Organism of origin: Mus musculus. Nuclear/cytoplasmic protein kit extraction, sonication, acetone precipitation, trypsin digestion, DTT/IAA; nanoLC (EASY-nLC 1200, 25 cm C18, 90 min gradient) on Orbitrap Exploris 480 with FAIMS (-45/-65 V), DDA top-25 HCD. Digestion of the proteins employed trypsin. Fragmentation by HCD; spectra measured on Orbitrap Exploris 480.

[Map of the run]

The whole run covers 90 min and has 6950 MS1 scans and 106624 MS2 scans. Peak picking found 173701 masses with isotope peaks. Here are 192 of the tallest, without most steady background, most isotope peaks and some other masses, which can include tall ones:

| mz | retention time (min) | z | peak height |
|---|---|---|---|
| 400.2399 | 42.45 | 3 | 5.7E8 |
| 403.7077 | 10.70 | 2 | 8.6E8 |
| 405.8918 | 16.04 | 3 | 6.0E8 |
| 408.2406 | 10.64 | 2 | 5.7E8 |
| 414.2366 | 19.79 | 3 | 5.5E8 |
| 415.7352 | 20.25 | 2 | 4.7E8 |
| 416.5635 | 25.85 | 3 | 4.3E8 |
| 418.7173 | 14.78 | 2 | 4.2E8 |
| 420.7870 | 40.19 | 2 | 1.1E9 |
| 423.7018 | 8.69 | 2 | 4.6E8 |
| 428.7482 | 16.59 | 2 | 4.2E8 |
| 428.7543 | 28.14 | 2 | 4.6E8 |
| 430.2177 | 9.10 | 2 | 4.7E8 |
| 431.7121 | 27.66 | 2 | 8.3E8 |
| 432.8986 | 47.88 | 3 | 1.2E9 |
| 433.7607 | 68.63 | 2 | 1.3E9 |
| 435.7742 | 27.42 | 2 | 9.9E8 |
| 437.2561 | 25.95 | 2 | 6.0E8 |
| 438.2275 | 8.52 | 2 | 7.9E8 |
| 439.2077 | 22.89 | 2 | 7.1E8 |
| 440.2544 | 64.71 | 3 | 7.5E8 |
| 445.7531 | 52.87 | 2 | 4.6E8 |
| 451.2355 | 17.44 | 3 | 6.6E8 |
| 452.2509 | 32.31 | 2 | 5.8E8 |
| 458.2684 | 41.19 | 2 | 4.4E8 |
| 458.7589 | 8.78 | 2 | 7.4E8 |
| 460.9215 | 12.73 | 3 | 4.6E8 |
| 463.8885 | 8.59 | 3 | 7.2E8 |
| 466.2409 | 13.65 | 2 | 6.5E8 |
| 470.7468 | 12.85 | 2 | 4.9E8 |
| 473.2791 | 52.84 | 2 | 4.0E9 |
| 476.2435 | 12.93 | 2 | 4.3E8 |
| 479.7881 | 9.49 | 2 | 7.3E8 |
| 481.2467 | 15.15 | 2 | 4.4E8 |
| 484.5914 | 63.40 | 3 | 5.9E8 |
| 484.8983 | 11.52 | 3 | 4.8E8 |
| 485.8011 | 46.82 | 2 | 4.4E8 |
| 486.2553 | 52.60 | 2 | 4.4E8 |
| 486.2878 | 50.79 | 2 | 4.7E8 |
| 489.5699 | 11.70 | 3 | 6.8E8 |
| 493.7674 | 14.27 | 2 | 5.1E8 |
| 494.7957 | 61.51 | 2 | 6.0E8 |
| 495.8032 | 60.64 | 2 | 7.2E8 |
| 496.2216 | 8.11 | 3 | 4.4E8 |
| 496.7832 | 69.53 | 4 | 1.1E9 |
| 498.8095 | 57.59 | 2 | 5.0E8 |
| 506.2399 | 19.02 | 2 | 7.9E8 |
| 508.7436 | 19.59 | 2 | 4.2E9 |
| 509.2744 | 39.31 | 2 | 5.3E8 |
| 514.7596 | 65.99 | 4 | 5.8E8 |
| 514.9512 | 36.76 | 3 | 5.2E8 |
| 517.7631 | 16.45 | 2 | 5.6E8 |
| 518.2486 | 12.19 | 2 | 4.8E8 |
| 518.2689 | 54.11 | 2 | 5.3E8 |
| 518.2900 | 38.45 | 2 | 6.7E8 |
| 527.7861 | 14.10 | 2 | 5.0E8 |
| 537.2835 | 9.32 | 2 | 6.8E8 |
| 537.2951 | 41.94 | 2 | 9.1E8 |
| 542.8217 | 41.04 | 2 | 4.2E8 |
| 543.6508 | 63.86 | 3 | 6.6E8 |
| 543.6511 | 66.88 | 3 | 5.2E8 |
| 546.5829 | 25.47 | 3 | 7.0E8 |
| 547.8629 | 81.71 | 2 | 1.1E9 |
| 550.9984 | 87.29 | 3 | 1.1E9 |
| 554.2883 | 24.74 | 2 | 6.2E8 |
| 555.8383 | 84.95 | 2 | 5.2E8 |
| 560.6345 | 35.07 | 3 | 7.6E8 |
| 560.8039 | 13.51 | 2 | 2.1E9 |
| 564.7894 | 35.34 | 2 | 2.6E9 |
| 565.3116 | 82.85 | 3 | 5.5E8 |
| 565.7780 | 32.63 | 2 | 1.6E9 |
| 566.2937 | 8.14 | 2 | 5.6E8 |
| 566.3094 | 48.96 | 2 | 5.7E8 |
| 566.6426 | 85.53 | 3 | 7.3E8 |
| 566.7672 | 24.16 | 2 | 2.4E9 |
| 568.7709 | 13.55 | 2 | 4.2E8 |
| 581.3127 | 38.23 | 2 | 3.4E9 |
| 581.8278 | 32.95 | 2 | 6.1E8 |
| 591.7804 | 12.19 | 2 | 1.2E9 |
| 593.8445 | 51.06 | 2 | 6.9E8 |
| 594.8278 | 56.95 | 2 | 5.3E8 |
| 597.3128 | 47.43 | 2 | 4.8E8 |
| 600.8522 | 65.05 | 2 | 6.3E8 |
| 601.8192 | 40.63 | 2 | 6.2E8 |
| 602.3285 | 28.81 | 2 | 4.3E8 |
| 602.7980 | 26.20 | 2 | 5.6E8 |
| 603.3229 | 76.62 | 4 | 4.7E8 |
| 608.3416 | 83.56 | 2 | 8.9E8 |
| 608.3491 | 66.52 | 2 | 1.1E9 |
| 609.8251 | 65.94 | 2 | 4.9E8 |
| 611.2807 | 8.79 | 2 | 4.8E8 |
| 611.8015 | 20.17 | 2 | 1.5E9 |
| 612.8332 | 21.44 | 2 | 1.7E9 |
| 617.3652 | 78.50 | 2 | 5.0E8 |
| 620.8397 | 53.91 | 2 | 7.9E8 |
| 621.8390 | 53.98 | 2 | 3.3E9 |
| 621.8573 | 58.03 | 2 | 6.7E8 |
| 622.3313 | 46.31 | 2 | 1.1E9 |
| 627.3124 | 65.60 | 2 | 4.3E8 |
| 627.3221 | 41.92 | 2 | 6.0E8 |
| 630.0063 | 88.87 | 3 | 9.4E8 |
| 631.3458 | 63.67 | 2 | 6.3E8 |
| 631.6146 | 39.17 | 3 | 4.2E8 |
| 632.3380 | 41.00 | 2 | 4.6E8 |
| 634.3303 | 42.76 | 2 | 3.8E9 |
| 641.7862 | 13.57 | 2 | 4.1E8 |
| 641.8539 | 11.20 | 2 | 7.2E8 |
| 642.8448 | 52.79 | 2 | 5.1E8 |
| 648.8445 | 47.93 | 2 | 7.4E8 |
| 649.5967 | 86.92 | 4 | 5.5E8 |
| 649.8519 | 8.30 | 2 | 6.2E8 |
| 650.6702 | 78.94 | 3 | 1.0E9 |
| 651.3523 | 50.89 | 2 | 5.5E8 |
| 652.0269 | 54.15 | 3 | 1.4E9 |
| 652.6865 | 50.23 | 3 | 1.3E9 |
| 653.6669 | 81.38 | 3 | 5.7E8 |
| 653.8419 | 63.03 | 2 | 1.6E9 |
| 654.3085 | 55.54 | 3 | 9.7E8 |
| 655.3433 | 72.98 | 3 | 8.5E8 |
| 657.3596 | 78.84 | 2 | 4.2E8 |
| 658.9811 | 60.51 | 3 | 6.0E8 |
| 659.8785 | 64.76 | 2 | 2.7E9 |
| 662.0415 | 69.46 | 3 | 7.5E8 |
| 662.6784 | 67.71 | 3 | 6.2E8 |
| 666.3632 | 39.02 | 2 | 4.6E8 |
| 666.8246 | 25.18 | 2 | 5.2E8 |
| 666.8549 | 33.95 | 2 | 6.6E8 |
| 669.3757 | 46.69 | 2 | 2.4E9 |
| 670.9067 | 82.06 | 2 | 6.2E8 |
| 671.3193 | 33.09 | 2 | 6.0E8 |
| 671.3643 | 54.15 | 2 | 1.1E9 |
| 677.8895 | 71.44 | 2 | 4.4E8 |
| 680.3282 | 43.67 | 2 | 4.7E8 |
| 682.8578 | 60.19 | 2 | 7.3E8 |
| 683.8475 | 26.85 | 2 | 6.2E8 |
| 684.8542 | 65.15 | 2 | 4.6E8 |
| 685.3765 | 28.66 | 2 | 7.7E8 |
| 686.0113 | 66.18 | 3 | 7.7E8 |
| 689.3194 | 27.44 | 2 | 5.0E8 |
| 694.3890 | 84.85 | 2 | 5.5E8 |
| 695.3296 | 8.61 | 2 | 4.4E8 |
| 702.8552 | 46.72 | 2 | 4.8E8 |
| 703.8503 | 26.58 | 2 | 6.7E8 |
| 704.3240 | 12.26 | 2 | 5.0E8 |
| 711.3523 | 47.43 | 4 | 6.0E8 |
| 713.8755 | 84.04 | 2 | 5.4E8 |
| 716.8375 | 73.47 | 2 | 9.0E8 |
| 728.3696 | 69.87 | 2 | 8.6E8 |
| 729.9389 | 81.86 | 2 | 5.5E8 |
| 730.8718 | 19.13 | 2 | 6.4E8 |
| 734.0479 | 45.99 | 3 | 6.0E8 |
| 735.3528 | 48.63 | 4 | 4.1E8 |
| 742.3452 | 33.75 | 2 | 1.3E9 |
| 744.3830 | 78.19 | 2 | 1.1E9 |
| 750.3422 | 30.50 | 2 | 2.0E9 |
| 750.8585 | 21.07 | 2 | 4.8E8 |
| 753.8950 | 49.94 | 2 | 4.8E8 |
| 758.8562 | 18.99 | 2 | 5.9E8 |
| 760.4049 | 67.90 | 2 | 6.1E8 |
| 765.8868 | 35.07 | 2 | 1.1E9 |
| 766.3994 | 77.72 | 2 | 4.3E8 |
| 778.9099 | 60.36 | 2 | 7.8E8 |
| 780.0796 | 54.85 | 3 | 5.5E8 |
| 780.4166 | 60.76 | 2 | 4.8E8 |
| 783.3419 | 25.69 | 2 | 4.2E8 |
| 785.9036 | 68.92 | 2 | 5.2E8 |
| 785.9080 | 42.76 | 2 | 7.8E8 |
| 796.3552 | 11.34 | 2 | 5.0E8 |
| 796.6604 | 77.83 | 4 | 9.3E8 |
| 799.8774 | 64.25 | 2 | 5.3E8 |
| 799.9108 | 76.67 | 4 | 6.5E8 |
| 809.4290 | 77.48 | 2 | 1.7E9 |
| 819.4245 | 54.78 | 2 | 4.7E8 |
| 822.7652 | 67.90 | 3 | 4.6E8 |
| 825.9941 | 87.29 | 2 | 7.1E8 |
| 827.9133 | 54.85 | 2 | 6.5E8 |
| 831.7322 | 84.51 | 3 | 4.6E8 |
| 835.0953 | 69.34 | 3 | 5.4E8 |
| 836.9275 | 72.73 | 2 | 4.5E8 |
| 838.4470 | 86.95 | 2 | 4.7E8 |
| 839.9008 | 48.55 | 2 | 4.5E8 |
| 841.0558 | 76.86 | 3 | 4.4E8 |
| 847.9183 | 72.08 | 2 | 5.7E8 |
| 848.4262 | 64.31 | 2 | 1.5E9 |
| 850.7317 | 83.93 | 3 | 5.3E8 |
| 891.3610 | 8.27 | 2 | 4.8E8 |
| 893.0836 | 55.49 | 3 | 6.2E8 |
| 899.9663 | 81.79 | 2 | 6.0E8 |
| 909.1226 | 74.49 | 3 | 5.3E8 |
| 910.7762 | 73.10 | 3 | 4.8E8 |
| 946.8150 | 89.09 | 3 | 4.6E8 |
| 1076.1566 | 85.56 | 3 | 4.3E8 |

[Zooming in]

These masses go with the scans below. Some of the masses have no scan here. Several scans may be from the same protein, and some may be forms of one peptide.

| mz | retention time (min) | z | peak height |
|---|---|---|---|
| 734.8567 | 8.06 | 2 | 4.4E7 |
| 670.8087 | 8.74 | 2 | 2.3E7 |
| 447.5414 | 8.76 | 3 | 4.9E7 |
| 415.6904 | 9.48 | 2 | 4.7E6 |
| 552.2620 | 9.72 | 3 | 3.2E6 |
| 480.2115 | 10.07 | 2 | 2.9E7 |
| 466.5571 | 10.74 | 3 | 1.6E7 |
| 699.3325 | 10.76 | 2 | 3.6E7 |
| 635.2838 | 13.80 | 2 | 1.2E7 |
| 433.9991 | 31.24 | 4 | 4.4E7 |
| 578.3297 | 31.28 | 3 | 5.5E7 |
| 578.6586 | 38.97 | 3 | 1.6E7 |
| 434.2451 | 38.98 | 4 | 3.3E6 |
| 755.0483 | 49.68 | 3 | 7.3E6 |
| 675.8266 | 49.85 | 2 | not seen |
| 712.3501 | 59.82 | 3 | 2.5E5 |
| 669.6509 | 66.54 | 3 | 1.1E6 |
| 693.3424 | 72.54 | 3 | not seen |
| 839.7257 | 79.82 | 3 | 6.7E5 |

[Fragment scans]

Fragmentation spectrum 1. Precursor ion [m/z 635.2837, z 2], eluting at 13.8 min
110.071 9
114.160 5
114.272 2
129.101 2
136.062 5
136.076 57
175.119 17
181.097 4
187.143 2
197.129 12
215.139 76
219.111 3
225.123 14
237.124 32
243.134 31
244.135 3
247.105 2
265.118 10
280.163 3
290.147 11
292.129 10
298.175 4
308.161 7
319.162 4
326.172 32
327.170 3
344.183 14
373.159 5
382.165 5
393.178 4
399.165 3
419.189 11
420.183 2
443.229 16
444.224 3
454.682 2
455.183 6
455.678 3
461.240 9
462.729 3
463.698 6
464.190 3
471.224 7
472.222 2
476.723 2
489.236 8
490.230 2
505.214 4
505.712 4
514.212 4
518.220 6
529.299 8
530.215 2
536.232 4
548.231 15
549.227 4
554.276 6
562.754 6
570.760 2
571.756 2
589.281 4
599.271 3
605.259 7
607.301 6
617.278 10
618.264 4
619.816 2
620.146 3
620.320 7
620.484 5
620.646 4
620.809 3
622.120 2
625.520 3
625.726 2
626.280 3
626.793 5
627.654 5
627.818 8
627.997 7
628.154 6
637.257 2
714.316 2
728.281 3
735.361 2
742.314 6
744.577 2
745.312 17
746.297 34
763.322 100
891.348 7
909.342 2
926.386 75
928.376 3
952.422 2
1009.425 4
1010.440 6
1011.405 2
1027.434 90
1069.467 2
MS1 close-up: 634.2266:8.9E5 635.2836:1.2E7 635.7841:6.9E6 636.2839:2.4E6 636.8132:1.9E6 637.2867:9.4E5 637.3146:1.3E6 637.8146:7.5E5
Peaks accounted for: 175.119 = y1 | 290.147 = y2 | 419.189 = y3 | 548.231 = y4 | 763.322 = y6 | 382.165 = y6^2 | 926.386 = y7 | 463.698 = y7^2 | 1027.434 = y8 | 570.760 = y9^2 | 243.134 = b2 | 344.183 = b3 | 745.312 = y6-18 | 746.297 = y6-17 | 373.159 = y6-18^2 | 455.183 = y7-17^2 | 1009.425 = y8-18 | 505.214 = y8-18^2 | 505.712 = y8-17^2 | 225.123 = b2-18 | 326.172 = b3-18 | 489.236 = b4-18 | 215.139 = a2 | 626.280 = precursor-18^2 | 237.124 = int(TY-28) | 247.105 = int(TY-18) | 265.118 = int(TY) | 292.129 = int(YQ) | 393.178 = int(TYQ) | 136.076 = immonium Y
Candidate sequences:
1. ELTYQSEEDR (0.99)

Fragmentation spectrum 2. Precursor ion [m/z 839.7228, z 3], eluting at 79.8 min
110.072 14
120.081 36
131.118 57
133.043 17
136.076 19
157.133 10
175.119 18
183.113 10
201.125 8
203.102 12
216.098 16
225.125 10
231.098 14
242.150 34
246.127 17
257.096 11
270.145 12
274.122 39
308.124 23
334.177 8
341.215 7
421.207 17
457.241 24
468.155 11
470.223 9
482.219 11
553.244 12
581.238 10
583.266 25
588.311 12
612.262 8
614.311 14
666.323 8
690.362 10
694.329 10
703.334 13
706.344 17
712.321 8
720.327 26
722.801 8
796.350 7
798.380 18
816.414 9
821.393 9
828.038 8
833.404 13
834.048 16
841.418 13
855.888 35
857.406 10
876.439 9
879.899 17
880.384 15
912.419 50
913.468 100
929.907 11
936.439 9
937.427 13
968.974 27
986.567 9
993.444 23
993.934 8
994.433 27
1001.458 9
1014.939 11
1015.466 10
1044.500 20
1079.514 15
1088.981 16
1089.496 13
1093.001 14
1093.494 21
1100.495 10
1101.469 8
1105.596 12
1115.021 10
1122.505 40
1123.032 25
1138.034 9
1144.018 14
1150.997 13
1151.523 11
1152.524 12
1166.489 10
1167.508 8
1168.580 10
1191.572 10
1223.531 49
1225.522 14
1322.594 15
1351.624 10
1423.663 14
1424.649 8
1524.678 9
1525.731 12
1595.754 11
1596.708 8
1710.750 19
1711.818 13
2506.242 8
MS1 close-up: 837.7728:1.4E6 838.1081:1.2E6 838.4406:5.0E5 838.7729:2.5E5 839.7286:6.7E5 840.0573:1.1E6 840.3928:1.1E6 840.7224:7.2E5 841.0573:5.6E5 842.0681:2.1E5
Peaks accounted for: 175.119 = y1 | 482.219 = y3 | 583.266 = y4 | 720.327 = y5 | 833.404 = y6 | 993.444 = y7 | 1223.531 = y9 | 612.262 = y9^2 | 1322.594 = y10 | 1423.663 = y11 | 712.321 = y11^2 | 1524.678 = y12 | 1595.754 = y13 | 798.380 = y13^2 | 1710.750 = y14 | 855.888 = y14^2 | 912.419 = y15^2 | 968.974 = y16^2 | 1122.505 = y19^2 | 274.122 = b2 | 581.238 = b5 | 694.329 = b6 | 703.334 = y11-18^2 | 246.127 = a2 | 553.244 = a5 | 666.323 = a6 | 834.048 = precursor-17^3 | 308.124 = int(SGY) | 334.177 = int(GYL) | 421.207 = int(SGYL) | 468.155 = int(C[Carbamidomethyl]SGY) | 110.072 = immonium H | 120.081 = immonium F | 133.043 = immonium C(cam) | 136.076 = immonium Y
Candidate sequences:
1. LC[Carbamidomethyl]SGYLIDATTVTEC[Carbamidomethyl]LHTFC[Carbamidomethyl]R (0.99)

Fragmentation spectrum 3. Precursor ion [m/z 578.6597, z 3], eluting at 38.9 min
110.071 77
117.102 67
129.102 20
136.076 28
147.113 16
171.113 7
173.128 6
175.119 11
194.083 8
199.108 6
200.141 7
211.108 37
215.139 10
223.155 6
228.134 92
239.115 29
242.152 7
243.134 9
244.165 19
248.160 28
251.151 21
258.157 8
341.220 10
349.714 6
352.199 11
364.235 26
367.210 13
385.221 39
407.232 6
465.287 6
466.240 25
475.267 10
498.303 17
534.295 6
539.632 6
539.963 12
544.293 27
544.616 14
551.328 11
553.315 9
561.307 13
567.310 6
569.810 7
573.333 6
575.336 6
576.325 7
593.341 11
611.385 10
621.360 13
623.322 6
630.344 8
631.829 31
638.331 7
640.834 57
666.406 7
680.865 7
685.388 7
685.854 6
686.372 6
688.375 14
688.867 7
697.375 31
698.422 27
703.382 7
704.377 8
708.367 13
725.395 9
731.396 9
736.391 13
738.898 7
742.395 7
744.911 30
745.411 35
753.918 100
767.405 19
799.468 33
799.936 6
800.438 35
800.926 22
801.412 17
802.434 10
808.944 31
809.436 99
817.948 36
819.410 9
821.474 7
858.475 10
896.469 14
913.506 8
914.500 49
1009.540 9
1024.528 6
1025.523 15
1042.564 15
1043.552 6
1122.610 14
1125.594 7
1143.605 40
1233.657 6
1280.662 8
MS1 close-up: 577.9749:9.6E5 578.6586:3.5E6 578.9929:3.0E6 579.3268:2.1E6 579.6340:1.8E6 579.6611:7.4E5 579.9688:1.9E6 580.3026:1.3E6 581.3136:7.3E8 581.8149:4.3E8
Peaks accounted for: 147.113 = y1 | 248.160 = y2 | 385.221 = y3 | 498.303 = y4 | 611.385 = y5 | 698.422 = y6 | 349.714 = y6^2 | 799.468 = y7 | 914.500 = y8 | 1042.564 = y9 | 1143.605 = y10 | 1280.662 = y11 | 640.834 = y11^2 | 697.375 = y12^2 | 753.918 = y13^2 | 817.948 = y14^2 | 228.134 = b2 | 341.220 = b3 | 129.102 = y1-18 | 367.210 = y3-18 | 1025.523 = y9-17 | 1125.594 = y10-18 | 631.829 = y11-18^2 | 688.375 = y12-18^2 | 688.867 = y12-17^2 | 744.911 = y13-18^2 | 745.411 = y13-17^2 | 808.944 = y14-18^2 | 809.436 = y14-17^2 | 211.108 = b2-17 | 200.141 = a2 | 223.155 = int(LH-28) | 239.115 = int(HT) | 242.152 = int(QL) | 251.151 = int(LH) | 352.199 = int(LHT) | 364.235 = int(LLH) | 110.071 = immonium H
Candidate sequences:
1. VQLLHTQN[Deamidated]TSLIHTK (0.98)

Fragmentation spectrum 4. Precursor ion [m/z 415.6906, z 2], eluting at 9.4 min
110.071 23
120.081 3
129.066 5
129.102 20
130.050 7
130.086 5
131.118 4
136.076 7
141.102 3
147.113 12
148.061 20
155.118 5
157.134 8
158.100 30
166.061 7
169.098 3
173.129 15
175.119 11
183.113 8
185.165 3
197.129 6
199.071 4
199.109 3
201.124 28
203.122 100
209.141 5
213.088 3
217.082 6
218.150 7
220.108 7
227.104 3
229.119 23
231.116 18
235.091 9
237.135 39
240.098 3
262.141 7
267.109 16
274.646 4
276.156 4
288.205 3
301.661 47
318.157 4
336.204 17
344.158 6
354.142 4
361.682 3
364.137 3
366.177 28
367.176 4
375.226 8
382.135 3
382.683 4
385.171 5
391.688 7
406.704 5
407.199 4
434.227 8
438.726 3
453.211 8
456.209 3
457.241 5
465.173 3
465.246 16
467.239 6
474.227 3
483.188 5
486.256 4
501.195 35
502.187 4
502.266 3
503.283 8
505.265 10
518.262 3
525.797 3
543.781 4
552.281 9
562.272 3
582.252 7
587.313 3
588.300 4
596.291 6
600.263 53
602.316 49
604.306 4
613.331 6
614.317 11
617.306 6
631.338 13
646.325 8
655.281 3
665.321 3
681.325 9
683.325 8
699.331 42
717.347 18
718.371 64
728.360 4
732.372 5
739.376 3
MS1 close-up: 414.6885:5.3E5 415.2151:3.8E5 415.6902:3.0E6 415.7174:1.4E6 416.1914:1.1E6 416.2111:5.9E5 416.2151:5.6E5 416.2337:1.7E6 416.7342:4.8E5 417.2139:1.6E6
Peaks accounted for: 148.061 = y1 | 235.091 = y2 | 364.137 = y3 | 501.195 = y4 | 600.263 = y5 | 699.331 = y6 | 231.116 = b2 | 467.239 = b4 | 596.291 = b5 | 683.325 = b6 | 130.050 = y1-18 | 217.082 = y2-18 | 483.188 = y4-18 | 582.252 = y5-18 | 681.325 = y6-18 | 665.321 = b6-18 | 203.122 = a2 | 336.204 = int(VVH) | 354.142 = int(HES) | 366.177 = int(VHE) | 453.211 = int(VHES) | 465.246 = int(VVHE) | 110.071 = immonium H
Candidate sequences:
1. MVVHESE (0.99)

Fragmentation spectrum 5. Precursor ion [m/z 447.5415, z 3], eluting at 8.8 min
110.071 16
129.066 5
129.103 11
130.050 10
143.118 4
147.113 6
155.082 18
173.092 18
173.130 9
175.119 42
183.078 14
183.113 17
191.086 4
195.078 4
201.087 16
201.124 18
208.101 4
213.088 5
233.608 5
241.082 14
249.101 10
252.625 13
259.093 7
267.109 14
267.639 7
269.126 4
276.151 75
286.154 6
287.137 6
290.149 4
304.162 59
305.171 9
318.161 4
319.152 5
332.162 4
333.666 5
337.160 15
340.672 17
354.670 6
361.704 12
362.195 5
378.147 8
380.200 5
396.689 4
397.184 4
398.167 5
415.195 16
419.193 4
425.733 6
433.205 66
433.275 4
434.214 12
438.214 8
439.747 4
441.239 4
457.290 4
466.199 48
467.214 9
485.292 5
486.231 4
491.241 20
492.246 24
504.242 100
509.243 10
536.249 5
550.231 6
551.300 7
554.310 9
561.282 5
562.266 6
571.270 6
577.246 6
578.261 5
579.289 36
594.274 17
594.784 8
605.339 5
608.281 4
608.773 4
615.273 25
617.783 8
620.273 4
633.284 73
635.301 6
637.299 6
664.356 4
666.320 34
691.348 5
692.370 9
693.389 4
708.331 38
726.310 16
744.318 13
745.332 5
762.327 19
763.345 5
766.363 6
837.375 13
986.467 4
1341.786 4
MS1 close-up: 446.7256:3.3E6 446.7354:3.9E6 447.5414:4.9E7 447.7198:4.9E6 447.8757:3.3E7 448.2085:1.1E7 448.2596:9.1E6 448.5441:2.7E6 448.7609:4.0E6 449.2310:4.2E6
Peaks accounted for: 175.119 = y1 | 304.162 = y2 | 433.205 = y3 | 504.242 = y4 | 252.625 = y4^2 | 633.284 = y5 | 762.327 = y6 | 438.214 = y7^2 | 337.160 = b3 | 466.199 = b4 | 233.608 = b4^2 | 579.289 = b5 | 290.149 = b5^2 | 708.331 = b6 | 354.670 = b6^2 | 837.375 = b7 | 419.193 = b7^2 | 286.154 = y2-18 | 287.137 = y2-17 | 415.195 = y3-18 | 208.101 = y3-18^2 | 486.231 = y4-18 | 615.273 = y5-18 | 744.318 = y6-18 | 183.078 = b2-17 | 319.152 = b3-18 | 561.282 = b5-18 | 562.266 = b5-17 | 173.092 = int(EA-28) | 201.087 = int(EA) | 241.082 = int(EE-18) | 249.101 = int(HE-18) | 259.093 = int(EE) | 267.109 = int(HE) | 110.071 = immonium H
Candidate sequences:
1. AQHELEEAEER (0.99)

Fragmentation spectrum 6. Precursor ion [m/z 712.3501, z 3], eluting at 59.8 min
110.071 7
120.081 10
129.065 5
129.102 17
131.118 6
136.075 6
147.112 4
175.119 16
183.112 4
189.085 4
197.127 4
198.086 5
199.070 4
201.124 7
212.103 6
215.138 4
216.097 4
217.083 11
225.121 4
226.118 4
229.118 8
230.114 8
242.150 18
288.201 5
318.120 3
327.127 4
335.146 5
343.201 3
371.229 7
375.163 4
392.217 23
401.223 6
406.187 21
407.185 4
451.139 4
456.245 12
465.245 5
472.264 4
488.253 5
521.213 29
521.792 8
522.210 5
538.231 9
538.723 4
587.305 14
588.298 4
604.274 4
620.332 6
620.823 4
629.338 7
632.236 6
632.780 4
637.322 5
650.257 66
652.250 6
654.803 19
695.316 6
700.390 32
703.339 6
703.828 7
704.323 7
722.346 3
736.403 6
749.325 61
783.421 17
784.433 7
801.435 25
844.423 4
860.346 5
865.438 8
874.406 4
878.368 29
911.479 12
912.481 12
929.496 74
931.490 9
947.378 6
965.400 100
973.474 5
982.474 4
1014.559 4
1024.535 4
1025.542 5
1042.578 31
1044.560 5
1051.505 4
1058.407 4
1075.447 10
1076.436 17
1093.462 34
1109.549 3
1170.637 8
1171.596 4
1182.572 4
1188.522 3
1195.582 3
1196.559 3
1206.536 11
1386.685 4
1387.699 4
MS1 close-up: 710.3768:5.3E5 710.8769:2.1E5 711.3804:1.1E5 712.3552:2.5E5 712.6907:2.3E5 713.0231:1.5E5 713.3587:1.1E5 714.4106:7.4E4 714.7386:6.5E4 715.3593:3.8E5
Peaks accounted for: 175.119 = y1 | 335.146 = y2 | 406.187 = y3 | 521.213 = y4 | 650.257 = y5 | 749.325 = y6 | 375.163 = y6^2 | 878.368 = y7 | 965.400 = y8 | 1093.462 = y9 | 1206.536 = y10 | 371.229 = b3 | 587.305 = b5 | 700.390 = b6 | 801.435 = b7 | 401.223 = b7^2 | 929.496 = b8 | 1042.578 = b9 | 521.792 = b9^2 | 1170.637 = b10 | 629.338 = b11^2 | 318.120 = y2-17 | 1075.447 = y9-18 | 1076.436 = y9-17 | 538.231 = y9-18^2 | 538.723 = y9-17^2 | 1188.522 = y10-18 | 783.421 = b7-18 | 392.217 = b7-18^2 | 911.479 = b8-18 | 456.245 = b8-18^2 | 1025.542 = b9-17 | 620.332 = b11-18^2 | 620.823 = b11-17^2 | 189.085 = int(TD-28) | 197.127 = int(LT-18) | 198.086 = int(QS-18) | 199.070 = int(TD-18) | 201.124 = int(DL-28) | 212.103 = int(TQ-18) | 215.138 = int(LT) | 216.097 = int(QS) | 217.083 = int(TD) | 229.118 = int(DL) | 230.114 = int(TQ) | 242.150 = int(QL) | 912.481 = b8-18 isotope
Candidate sequences:
1. KLETDLTQLQSEVEDAC[Carbamidomethyl]R (0.99)

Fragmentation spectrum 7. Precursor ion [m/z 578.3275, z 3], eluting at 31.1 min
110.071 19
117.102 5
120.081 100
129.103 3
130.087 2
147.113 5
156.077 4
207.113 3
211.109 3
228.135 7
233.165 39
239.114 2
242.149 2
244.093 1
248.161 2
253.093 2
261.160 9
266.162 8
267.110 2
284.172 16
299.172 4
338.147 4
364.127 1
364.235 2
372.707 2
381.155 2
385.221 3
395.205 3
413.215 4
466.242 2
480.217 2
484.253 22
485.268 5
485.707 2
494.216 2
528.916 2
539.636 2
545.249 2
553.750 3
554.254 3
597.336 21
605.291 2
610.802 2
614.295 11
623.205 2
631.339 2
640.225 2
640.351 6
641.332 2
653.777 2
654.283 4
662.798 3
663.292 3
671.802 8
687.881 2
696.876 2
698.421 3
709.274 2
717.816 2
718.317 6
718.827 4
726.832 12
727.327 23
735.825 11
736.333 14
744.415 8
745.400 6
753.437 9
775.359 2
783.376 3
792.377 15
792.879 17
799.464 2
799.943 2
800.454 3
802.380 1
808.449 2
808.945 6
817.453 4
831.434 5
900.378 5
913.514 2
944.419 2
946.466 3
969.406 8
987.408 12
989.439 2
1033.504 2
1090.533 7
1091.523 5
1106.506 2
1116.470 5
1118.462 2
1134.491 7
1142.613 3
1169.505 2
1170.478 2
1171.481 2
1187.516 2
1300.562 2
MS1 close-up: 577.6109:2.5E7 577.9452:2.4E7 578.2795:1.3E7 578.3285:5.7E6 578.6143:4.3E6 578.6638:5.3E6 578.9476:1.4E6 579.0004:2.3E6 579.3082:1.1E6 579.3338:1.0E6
Relative to scan 3, the neutral mass is about 1.00 Da lighter. The peaks in common include that scan's b2, y1, y2, y3, y6 and y7. Moved by the same mass, divided by the ion's charge: that scan's y8 to 913.514, y10 to 1142.613, y11^2 to 640.351, y12^2 to 696.876, y13^2 to 753.437.
Peaks accounted for: 147.113 = y1 | 248.161 = y2 | 385.221 = y3 | 698.421 = y6 | 799.464 = y7 | 913.514 = y8 | 1142.613 = y10 | 640.351 = y11^2 | 696.876 = y12^2 | 753.437 = y13^2 | 817.453 = y14^2 | 228.135 = b2 | 129.103 = y1-18 | 130.087 = y1-17 | 631.339 = y11-18^2 | 687.881 = y12-18^2 | 744.415 = y13-18^2 | 808.449 = y14-18^2 | 808.945 = y14-17^2 | 211.109 = b2-17 | 110.071 = immonium H
Candidate sequences:
1. VQLLHTQNTSLIHTK (0.90)
Probable second peptide in the scan: FLQDHGSDSFLAEHK, charge 3, m/z 577.61; its peaks: 261.160 = b2 | 284.172 = y2 | 413.215 = y3 | 484.253 = y4 | 597.336 = y5 | 831.434 = y7 | 946.466 = y8 | 1033.504 = y9 | 1134.491 = b10

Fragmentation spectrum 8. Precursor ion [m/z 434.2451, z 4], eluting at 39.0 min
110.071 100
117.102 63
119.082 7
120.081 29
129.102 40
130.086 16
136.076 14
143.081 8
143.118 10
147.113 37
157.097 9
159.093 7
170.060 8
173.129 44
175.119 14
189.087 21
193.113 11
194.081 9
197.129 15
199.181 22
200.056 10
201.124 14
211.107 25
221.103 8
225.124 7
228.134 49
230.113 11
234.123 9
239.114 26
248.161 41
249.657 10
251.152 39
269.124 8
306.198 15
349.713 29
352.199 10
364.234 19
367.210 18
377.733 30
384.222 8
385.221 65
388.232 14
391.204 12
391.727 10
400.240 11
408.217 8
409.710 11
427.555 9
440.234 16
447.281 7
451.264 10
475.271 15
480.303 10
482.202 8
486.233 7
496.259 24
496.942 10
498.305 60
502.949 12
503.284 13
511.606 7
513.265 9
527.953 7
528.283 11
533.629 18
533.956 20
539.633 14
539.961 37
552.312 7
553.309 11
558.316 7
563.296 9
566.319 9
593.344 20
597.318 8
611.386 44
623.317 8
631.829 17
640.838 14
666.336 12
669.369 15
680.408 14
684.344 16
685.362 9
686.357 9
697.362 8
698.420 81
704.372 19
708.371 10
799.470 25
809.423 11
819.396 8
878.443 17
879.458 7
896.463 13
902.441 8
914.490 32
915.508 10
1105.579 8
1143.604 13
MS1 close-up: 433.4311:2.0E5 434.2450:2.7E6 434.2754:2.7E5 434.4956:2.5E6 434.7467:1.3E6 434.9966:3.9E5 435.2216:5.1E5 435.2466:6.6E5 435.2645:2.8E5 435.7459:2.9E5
Same neutral mass as scan 3, in a different charge state and at about the same time. The peaks in common include scan 3's y4, y5, y6, y6^2, y7, y8, y10 and y11^2.
Peaks accounted for: 147.113 = y1 | 248.161 = y2 | 385.221 = y3 | 193.113 = y3^2 | 498.305 = y4 | 249.657 = y4^2 | 611.386 = y5 | 306.198 = y5^2 | 698.420 = y6 | 349.713 = y6^2 | 799.470 = y7 | 400.240 = y7^2 | 914.490 = y8 | 1143.604 = y10 | 640.838 = y11^2 | 427.555 = y11^3 | 502.949 = y13^3 | 228.134 = b2 | 129.102 = y1-18 | 130.086 = y1-17 | 367.210 = y3-18 | 680.408 = y6-18 | 391.727 = y7-17^2 | 513.265 = y9-17^2 | 563.296 = y10-18^2 | 631.829 = y11-18^2 | 809.423 = y14-17^2 | 211.107 = b2-17 | 1105.579 = b10-18 | 173.129 = int(SL-28) | 189.087 = int(TS) | 201.124 = int(SL) | 221.103 = int(HT-18) | 230.113 = int(TQ) | 239.114 = int(HT) | 251.152 = int(LH) | 352.199 = int(LHT) | 364.234 = int(LLH) | 451.264 = int(SLIH) | 482.202 = int(HTQN[Deamidated]) | 110.071 = immonium H | 503.284 = y13^3 isotope
Candidate sequences:
1. VQLLHTQN[Deamidated]TSLIHTK (0.98)

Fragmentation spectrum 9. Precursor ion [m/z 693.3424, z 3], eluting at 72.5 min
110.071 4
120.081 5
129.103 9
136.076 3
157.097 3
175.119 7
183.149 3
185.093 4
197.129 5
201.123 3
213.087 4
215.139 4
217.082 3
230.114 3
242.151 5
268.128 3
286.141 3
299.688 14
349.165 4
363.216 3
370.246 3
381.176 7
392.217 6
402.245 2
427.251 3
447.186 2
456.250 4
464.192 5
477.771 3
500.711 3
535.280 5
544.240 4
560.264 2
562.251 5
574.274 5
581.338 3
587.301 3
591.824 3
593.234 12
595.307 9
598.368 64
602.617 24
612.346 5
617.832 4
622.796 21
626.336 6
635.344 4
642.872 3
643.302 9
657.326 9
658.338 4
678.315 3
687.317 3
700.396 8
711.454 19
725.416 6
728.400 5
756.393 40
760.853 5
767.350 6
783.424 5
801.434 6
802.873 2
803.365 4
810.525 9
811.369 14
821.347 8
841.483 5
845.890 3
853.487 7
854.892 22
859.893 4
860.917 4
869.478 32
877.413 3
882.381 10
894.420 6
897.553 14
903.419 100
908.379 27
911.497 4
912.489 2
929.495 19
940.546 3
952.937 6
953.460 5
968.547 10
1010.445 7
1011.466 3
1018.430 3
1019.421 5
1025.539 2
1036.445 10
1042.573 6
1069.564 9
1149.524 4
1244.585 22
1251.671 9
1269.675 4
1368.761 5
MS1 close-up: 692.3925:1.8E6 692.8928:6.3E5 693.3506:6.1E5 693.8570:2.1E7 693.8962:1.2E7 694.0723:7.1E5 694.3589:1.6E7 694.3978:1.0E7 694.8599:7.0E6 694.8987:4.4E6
Relative to scan 6, this peptide measures about 57.02 Da lighter. Recurring here: scan 6's b5, b6, b7, b8, b9 and y1. Moved by the same mass: scan 6's y3 to 349.165, y4 to 464.192, y5 to 593.234, y7 to 821.347, y8 to 908.379.
Peaks accounted for: 175.119 = y1 | 349.165 = y3 | 464.192 = y4 | 593.234 = y5 | 821.347 = y7 | 908.379 = y8 | 1036.445 = y9 | 1149.524 = y10 | 587.301 = b5 | 700.396 = b6 | 801.434 = b7 | 929.495 = b8 | 1042.573 = b9 | 1018.430 = y9-18 | 1019.421 = y9-17 | 845.890 = y15-17^2 | 783.424 = b7-18 | 392.217 = b7-18^2 | 911.497 = b8-18 | 456.250 = b8-18^2 | 1025.539 = b9-17
Candidate sequences:
1. KLETDLTQLQSEVEDACR (0.99)

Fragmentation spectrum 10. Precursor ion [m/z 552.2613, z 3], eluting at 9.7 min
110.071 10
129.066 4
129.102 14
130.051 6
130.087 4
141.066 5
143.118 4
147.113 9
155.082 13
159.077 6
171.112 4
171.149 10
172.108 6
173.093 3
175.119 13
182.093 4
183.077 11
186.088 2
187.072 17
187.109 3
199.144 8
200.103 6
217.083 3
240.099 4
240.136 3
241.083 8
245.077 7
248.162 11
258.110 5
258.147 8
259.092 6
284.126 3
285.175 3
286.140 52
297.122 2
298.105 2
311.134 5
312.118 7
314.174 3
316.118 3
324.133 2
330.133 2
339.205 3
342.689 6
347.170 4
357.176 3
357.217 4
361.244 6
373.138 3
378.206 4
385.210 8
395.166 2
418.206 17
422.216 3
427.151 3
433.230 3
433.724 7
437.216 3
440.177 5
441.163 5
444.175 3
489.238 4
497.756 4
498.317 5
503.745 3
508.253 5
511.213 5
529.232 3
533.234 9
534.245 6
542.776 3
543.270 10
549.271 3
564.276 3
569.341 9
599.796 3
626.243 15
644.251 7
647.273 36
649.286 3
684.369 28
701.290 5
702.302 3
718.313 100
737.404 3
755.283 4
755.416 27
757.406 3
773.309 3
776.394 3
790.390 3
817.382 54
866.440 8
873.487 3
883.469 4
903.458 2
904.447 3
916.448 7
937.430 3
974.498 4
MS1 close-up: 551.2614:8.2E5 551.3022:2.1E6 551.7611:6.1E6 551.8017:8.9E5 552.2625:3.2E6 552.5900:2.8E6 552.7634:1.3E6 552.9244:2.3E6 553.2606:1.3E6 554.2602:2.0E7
Peaks accounted for: 147.113 = y1 | 248.162 = y2 | 361.244 = y3 | 569.341 = y5 | 285.175 = y5^2 | 200.103 = b2 | 529.232 = b5 | 644.251 = b6 | 773.309 = b7 | 129.102 = y1-18 | 130.087 = y1-17 | 737.404 = y7-17 | 433.230 = y8-17^2 | 497.756 = y9-17^2 | 182.093 = b2-18 | 183.077 = b2-17 | 311.134 = b3-18 | 312.118 = b3-17 | 440.177 = b4-18 | 441.163 = b4-17 | 511.213 = b5-18 | 626.243 = b6-18 | 755.283 = b7-18 | 172.108 = a2 | 110.071 = immonium H
Candidate sequences:
1. QAEEADEQANAHLTK (0.99)
Probable second peptide in the scan: ADVVANDAGDR, charge 2, m/z 551.76; its peaks: 175.119 = y1 | 187.072 = b2 | 286.140 = b3 | 347.170 = y3 | 385.210 = b4 | 418.206 = y4 | 533.234 = y5 | 647.273 = y6 | 718.313 = y7 | 817.382 = y8 | 916.448 = y9

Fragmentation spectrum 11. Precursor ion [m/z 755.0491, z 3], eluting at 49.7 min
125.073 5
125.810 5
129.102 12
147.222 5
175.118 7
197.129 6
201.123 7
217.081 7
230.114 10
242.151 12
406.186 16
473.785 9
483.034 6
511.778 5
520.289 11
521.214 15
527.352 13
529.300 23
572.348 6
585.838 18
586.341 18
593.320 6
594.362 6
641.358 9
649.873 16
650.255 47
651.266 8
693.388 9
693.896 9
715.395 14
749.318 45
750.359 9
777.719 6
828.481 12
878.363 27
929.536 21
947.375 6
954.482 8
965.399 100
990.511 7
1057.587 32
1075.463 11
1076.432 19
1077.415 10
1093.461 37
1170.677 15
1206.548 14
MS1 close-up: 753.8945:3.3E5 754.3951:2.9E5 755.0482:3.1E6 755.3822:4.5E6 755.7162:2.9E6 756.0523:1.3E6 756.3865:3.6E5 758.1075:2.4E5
Against scan 6, the neutral mass is about 128.10 Da heavier. The peaks in common include that scan's y3, y4, y5, y6, y7, y8, y9 and y10. Moved by the same mass: that scan's b5 to 715.395 (b6 here), b6 to 828.481 (b7 here), b7 to 929.536 (b8 here), b8 to 1057.587 (b9 here), b9 to 1170.677 (b10 here).
Peaks accounted for: 175.118 = y1 | 406.186 = y3 | 521.214 = y4 | 650.255 = y5 | 749.318 = y6 | 878.363 = y7 | 965.399 = y8 | 1093.461 = y9 | 1206.548 = y10 | 129.102 = b2^2 | 715.395 = b6 | 828.481 = b7 | 929.536 = b8 | 1057.587 = b9 | 529.300 = b9^2 | 1170.677 = b10 | 585.838 = b10^2 | 649.873 = b11^2 | 693.388 = b12^2 | 947.375 = y8-18 | 1075.463 = y9-18 | 1076.432 = y9-17 | 520.289 = b9-18^2 | 641.358 = b11-17^2 | 217.081 = int(TD) | 230.114 = int(TQ) | 242.151 = int(QL) | 586.341 = b10^2 isotope | 693.896 = b12^2 isotope
Candidate sequences:
1. KKLETDLTQLQSEVEDAC[Carbamidomethyl]R (0.99)

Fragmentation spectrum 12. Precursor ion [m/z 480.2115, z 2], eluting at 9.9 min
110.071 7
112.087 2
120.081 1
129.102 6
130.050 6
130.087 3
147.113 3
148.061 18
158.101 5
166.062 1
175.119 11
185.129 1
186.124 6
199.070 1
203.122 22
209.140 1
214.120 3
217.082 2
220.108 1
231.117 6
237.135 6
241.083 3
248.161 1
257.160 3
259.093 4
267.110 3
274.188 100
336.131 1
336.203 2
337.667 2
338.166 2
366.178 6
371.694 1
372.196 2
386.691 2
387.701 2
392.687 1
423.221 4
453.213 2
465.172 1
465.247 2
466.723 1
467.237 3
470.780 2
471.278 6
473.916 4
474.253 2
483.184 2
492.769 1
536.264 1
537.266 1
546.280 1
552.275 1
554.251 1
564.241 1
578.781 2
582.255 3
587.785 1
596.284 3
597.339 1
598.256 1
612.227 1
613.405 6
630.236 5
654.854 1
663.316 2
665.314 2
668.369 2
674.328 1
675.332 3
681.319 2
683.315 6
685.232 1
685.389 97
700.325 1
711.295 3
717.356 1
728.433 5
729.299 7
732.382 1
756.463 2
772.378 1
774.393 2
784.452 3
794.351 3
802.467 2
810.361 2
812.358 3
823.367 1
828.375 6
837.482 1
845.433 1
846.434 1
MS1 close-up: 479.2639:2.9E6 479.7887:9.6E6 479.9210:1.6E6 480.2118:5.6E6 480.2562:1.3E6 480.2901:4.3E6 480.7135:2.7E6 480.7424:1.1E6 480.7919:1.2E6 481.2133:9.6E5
Against scan 4, this peptide measures about 129.04 Da heavier. Shared peaks include that scan's b2, b4, b5, b6 and y1. Moved by the same mass: that scan's y4 to 630.236 (y5 here), y5 to 729.299 (y6 here), y6 to 828.375 (y7 here).
Peaks accounted for: 148.061 = y1 | 630.236 = y5 | 729.299 = y6 | 828.375 = y7 | 231.117 = b2 | 467.237 = b4 | 596.284 = b5 | 683.315 = b6 | 812.358 = b7 | 130.050 = y1-18 | 259.093 = y2-18 | 612.227 = y5-18 | 711.295 = y6-18 | 810.361 = y7-18 | 665.314 = b6-18 | 794.351 = b7-18 | 203.122 = a2 | 336.203 = int(VVH) | 366.178 = int(VHE) | 465.247 = int(VVHE) | 483.184 = int(HESE) | 110.071 = immonium H
Candidate sequences:
1. MVVHESEE (0.99)

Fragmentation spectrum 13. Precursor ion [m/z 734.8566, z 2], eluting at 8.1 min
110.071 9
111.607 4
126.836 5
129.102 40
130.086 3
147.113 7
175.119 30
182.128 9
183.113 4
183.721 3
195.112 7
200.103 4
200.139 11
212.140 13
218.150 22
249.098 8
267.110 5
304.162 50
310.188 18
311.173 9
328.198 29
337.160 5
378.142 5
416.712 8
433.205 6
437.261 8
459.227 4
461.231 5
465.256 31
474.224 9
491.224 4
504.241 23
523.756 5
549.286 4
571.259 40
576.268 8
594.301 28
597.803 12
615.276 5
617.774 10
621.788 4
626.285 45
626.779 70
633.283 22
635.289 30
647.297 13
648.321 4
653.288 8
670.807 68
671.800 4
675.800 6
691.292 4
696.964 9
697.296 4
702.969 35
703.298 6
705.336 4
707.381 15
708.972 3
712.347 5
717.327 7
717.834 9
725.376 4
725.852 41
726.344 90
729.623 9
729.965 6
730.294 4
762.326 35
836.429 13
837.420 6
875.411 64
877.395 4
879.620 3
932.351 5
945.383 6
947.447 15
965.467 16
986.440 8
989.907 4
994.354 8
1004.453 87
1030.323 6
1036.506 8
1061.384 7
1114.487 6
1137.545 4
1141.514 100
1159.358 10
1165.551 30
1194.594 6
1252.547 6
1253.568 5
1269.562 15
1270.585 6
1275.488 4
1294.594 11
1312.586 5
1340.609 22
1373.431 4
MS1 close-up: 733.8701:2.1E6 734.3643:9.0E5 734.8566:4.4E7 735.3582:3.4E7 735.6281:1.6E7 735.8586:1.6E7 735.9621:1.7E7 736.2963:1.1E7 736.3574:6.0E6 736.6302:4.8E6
Against scan 5, this peptide measures about 128.10 Da heavier. Shared peaks include that scan's y1, y2, y3, y4, y5 and y6. Shifted by that mass: that scan's b3 to 465.256 (b4 here), b4 to 594.301 (b5 here), b5 to 707.381 (b6 here), b6 to 836.429 (b7 here), b7 to 965.467 (b8 here).
Peaks accounted for: 175.119 = y1 | 304.162 = y2 | 433.205 = y3 | 504.241 = y4 | 633.283 = y5 | 762.326 = y6 | 875.411 = y7 | 1004.453 = y8 | 1141.514 = y9 | 571.259 = y9^2 | 1269.562 = y10 | 635.289 = y10^2 | 1340.609 = y11 | 670.807 = y11^2 | 200.139 = b2 | 328.198 = b3 | 465.256 = b4 | 594.301 = b5 | 707.381 = b6 | 836.429 = b7 | 965.467 = b8 | 1036.506 = b9 | 1165.551 = b10 | 1294.594 = b11 | 615.276 = y5-18 | 986.440 = y8-18 | 1252.547 = y10-17 | 626.285 = y10-18^2 | 626.779 = y10-17^2 | 182.128 = b2-18 | 183.113 = b2-17 | 310.188 = b3-18 | 311.173 = b3-17 | 437.261 = a4 | 725.852 = precursor-18^2 | 726.344 = precursor-17^2 | 200.103 = int(AQ) | 249.098 = int(HE-18) | 267.110 = int(HE) | 337.160 = int(AQH) | 110.071 = immonium H
Candidate sequences:
1. KAQHELEEAEER (0.99)

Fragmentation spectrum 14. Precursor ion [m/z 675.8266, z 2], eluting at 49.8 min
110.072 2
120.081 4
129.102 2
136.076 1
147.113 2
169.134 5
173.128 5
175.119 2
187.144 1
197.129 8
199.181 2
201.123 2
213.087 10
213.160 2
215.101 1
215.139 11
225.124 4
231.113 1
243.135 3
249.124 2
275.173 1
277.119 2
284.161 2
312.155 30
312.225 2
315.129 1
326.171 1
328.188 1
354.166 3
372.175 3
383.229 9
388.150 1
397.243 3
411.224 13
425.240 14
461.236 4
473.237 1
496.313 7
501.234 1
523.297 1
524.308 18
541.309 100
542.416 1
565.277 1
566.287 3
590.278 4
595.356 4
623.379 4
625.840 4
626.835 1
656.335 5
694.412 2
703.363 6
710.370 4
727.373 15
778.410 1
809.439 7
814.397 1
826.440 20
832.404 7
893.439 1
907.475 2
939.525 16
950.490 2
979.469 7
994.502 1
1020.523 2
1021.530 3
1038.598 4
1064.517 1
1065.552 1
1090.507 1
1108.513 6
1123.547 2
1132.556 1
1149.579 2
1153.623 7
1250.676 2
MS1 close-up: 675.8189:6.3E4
Peaks accounted for: 147.113 = y1 | 275.173 = y2 | 461.236 = y4 | 590.278 = y5 | 703.363 = y6 | 832.404 = y7 | 979.469 = y8 | 1108.513 = y9 | 243.135 = b2 | 372.175 = b3 | 129.102 = y1-18 | 814.397 = y7-18 | 1090.507 = y9-18 | 225.124 = b2-18 | 354.166 = b3-18 | 501.234 = b4-18 | 215.139 = a2 | 120.081 = immonium F
Candidate sequences:
1. ELEFELEGEQK (0.99)

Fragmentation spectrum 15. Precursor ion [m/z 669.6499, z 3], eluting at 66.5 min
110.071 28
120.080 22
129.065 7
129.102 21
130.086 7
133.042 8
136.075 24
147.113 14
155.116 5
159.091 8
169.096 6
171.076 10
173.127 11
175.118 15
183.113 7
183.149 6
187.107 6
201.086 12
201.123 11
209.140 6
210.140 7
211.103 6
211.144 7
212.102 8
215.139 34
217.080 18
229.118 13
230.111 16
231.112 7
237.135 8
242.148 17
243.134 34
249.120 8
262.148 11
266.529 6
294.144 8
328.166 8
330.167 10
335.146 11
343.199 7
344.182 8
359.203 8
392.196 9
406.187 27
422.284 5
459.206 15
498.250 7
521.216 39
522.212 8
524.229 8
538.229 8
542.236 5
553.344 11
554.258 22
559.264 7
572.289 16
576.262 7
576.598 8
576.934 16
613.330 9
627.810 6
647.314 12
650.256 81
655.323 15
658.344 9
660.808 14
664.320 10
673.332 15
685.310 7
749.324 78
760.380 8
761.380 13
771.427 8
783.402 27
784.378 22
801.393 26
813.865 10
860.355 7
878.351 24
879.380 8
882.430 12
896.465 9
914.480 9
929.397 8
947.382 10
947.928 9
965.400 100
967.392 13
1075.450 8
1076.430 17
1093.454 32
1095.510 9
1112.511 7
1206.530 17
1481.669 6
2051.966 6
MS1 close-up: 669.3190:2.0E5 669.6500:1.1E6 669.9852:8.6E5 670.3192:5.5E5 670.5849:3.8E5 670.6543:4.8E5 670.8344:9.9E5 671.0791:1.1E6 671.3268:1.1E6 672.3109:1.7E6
Against scan 6, this peptide measures about 128.10 Da lighter. Recurring here: scan 6's y3, y4, y5, y6, y7, y8, y9 and y10. Moved by the same mass: that scan's b3 to 243.134 (b2 here), b5 to 459.206 (b4 here), b6 to 572.289 (b5 here), b7 to 673.332 (b6 here), b8 to 801.393 (b7 here).
Peaks accounted for: 175.118 = y1 | 335.146 = y2 | 406.187 = y3 | 521.216 = y4 | 650.256 = y5 | 749.324 = y6 | 878.351 = y7 | 965.400 = y8 | 1093.454 = y9 | 1206.530 = y10 | 243.134 = b2 | 344.182 = b3 | 459.206 = b4 | 572.289 = b5 | 673.332 = b6 | 801.393 = b7 | 914.480 = b8 | 860.355 = y7-18 | 947.382 = y8-18 | 1075.450 = y9-18 | 1076.430 = y9-17 | 538.229 = y9-18^2 | 655.323 = b6-18 | 783.402 = b7-18 | 784.378 = b7-17 | 896.465 = b8-18 | 215.139 = a2 | 201.123 = int(DL-28) | 212.102 = int(TQ-18) | 217.080 = int(TD) | 229.118 = int(DL) | 230.111 = int(TQ) | 242.148 = int(QL) | 330.167 = int(TDL) | 343.199 = int(LTQ) | 133.042 = immonium C(cam)
Candidate sequences:
1. LETDLTQLQSEVEDAC[Carbamidomethyl]R (0.99)

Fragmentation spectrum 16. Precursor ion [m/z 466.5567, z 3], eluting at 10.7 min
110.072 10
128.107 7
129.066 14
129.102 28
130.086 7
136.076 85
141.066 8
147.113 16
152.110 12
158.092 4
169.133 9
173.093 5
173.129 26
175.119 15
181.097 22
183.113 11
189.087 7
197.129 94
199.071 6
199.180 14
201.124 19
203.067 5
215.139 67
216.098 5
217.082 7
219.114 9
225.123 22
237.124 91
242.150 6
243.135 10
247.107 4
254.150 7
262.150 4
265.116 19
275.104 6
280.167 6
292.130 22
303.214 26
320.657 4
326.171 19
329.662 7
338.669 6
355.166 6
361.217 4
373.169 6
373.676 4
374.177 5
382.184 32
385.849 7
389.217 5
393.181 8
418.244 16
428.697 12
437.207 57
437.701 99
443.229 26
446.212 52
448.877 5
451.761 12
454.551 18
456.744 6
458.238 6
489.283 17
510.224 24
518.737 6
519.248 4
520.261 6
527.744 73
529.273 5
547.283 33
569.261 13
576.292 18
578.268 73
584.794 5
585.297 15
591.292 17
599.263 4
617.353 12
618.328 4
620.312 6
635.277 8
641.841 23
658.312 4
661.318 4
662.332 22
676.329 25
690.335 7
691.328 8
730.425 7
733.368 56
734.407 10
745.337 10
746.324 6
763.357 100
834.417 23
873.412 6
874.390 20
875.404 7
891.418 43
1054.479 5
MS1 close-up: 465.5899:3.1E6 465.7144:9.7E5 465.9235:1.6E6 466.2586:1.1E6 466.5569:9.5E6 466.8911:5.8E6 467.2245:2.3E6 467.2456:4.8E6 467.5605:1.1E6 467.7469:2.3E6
Compared with scan 1, this peptide measures about 128.10 Da heavier. Recurring here: scan 1's b2. Moved by the same mass: that scan's y1 to 303.214 (y2 here), y2 to 418.244 (y3 here), y3 to 547.283 (y4 here), y4 to 676.329 (y5 here), y6 to 891.418 (y7 here).
Peaks accounted for: 147.113 = y1 | 303.214 = y2 | 152.110 = y2^2 | 418.244 = y3 | 547.283 = y4 | 676.329 = y5 | 338.669 = y5^2 | 763.357 = y6 | 382.184 = y6^2 | 891.418 = y7 | 446.212 = y7^2 | 1054.479 = y8 | 527.744 = y8^2 | 578.268 = y9^2 | 385.849 = y9^3 | 243.135 = b2 | 129.102 = y1-18 | 130.086 = y1-17 | 529.273 = y4-18 | 658.312 = y5-18 | 329.662 = y5-18^2 | 746.324 = y6-17 | 873.412 = y7-18 | 874.390 = y7-17 | 437.207 = y7-18^2 | 437.701 = y7-17^2 | 518.737 = y8-18^2 | 569.261 = y9-18^2 | 225.123 = b2-18 | 326.171 = b3-18 | 215.139 = a2 | 189.087 = int(SE-28) | 199.071 = int(SE-18) | 216.098 = int(QS) | 217.082 = int(SE) | 237.124 = int(TY-28) | 247.107 = int(TY-18) | 265.116 = int(TY) | 292.130 = int(YQ) | 136.076 = immonium Y
Candidate sequences:
1. ELTYQSEEDRK (0.99)

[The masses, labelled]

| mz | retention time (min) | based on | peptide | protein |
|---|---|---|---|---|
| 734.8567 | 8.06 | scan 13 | KAQHELEEAEER | Myh3 |
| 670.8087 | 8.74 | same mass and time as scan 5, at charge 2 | AQHELEEAEER | Myh3 |
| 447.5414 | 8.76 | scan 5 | AQHELEEAEER | Myh3 |
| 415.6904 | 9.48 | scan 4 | MVVHESE | Myh3 |
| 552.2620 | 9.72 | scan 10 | QAEEADEQANAHLTK | Myh3 |
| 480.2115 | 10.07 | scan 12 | MVVHESEE | Myh3 |
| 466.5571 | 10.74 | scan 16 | ELTYQSEEDRK | Myh3 |
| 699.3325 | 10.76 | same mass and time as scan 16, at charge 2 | ELTYQSEEDRK | Myh3 |
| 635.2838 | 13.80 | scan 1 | ELTYQSEEDR | Myh3 |
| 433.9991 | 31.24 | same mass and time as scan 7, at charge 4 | VQLLHTQNTSLIHTK | Myh3 |
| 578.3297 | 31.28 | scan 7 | VQLLHTQNTSLIHTK | Myh3 |
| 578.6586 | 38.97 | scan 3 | VQLLHTQN[Deamidated]TSLIHTK | Myh3 |
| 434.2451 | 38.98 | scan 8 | VQLLHTQN[Deamidated]TSLIHTK | Myh3 |
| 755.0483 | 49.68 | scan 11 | KKLETDLTQLQSEVEDAC[Carbamidomethyl]R | Myh3 |
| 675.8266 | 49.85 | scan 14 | ELEFELEGEQK | Myh3 |
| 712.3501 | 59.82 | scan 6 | KLETDLTQLQSEVEDAC[Carbamidomethyl]R | Myh3 |
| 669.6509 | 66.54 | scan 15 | LETDLTQLQSEVEDAC[Carbamidomethyl]R | Myh3 |
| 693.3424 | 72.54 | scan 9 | KLETDLTQLQSEVEDACR | Myh3 |
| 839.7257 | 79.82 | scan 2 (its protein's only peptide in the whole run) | LC[Carbamidomethyl]SGYLIDATTVTEC[Carbamidomethyl]LHTFC[Carbamidomethyl]R | PcgF3 (rests on one peptide) |

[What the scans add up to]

- Scans 1, 3, 4, 5, 6, 7, 8, 9, 10, 11, 12, 13, 14, 15 and 16: 12 peptides of Myosin-3 (Myh3, P13541). These scans cover residues 1714-1747, 1822-1832, 1850-1860, 1882-1896, 1899-1910 and 1933-1940 of its 1940 residues.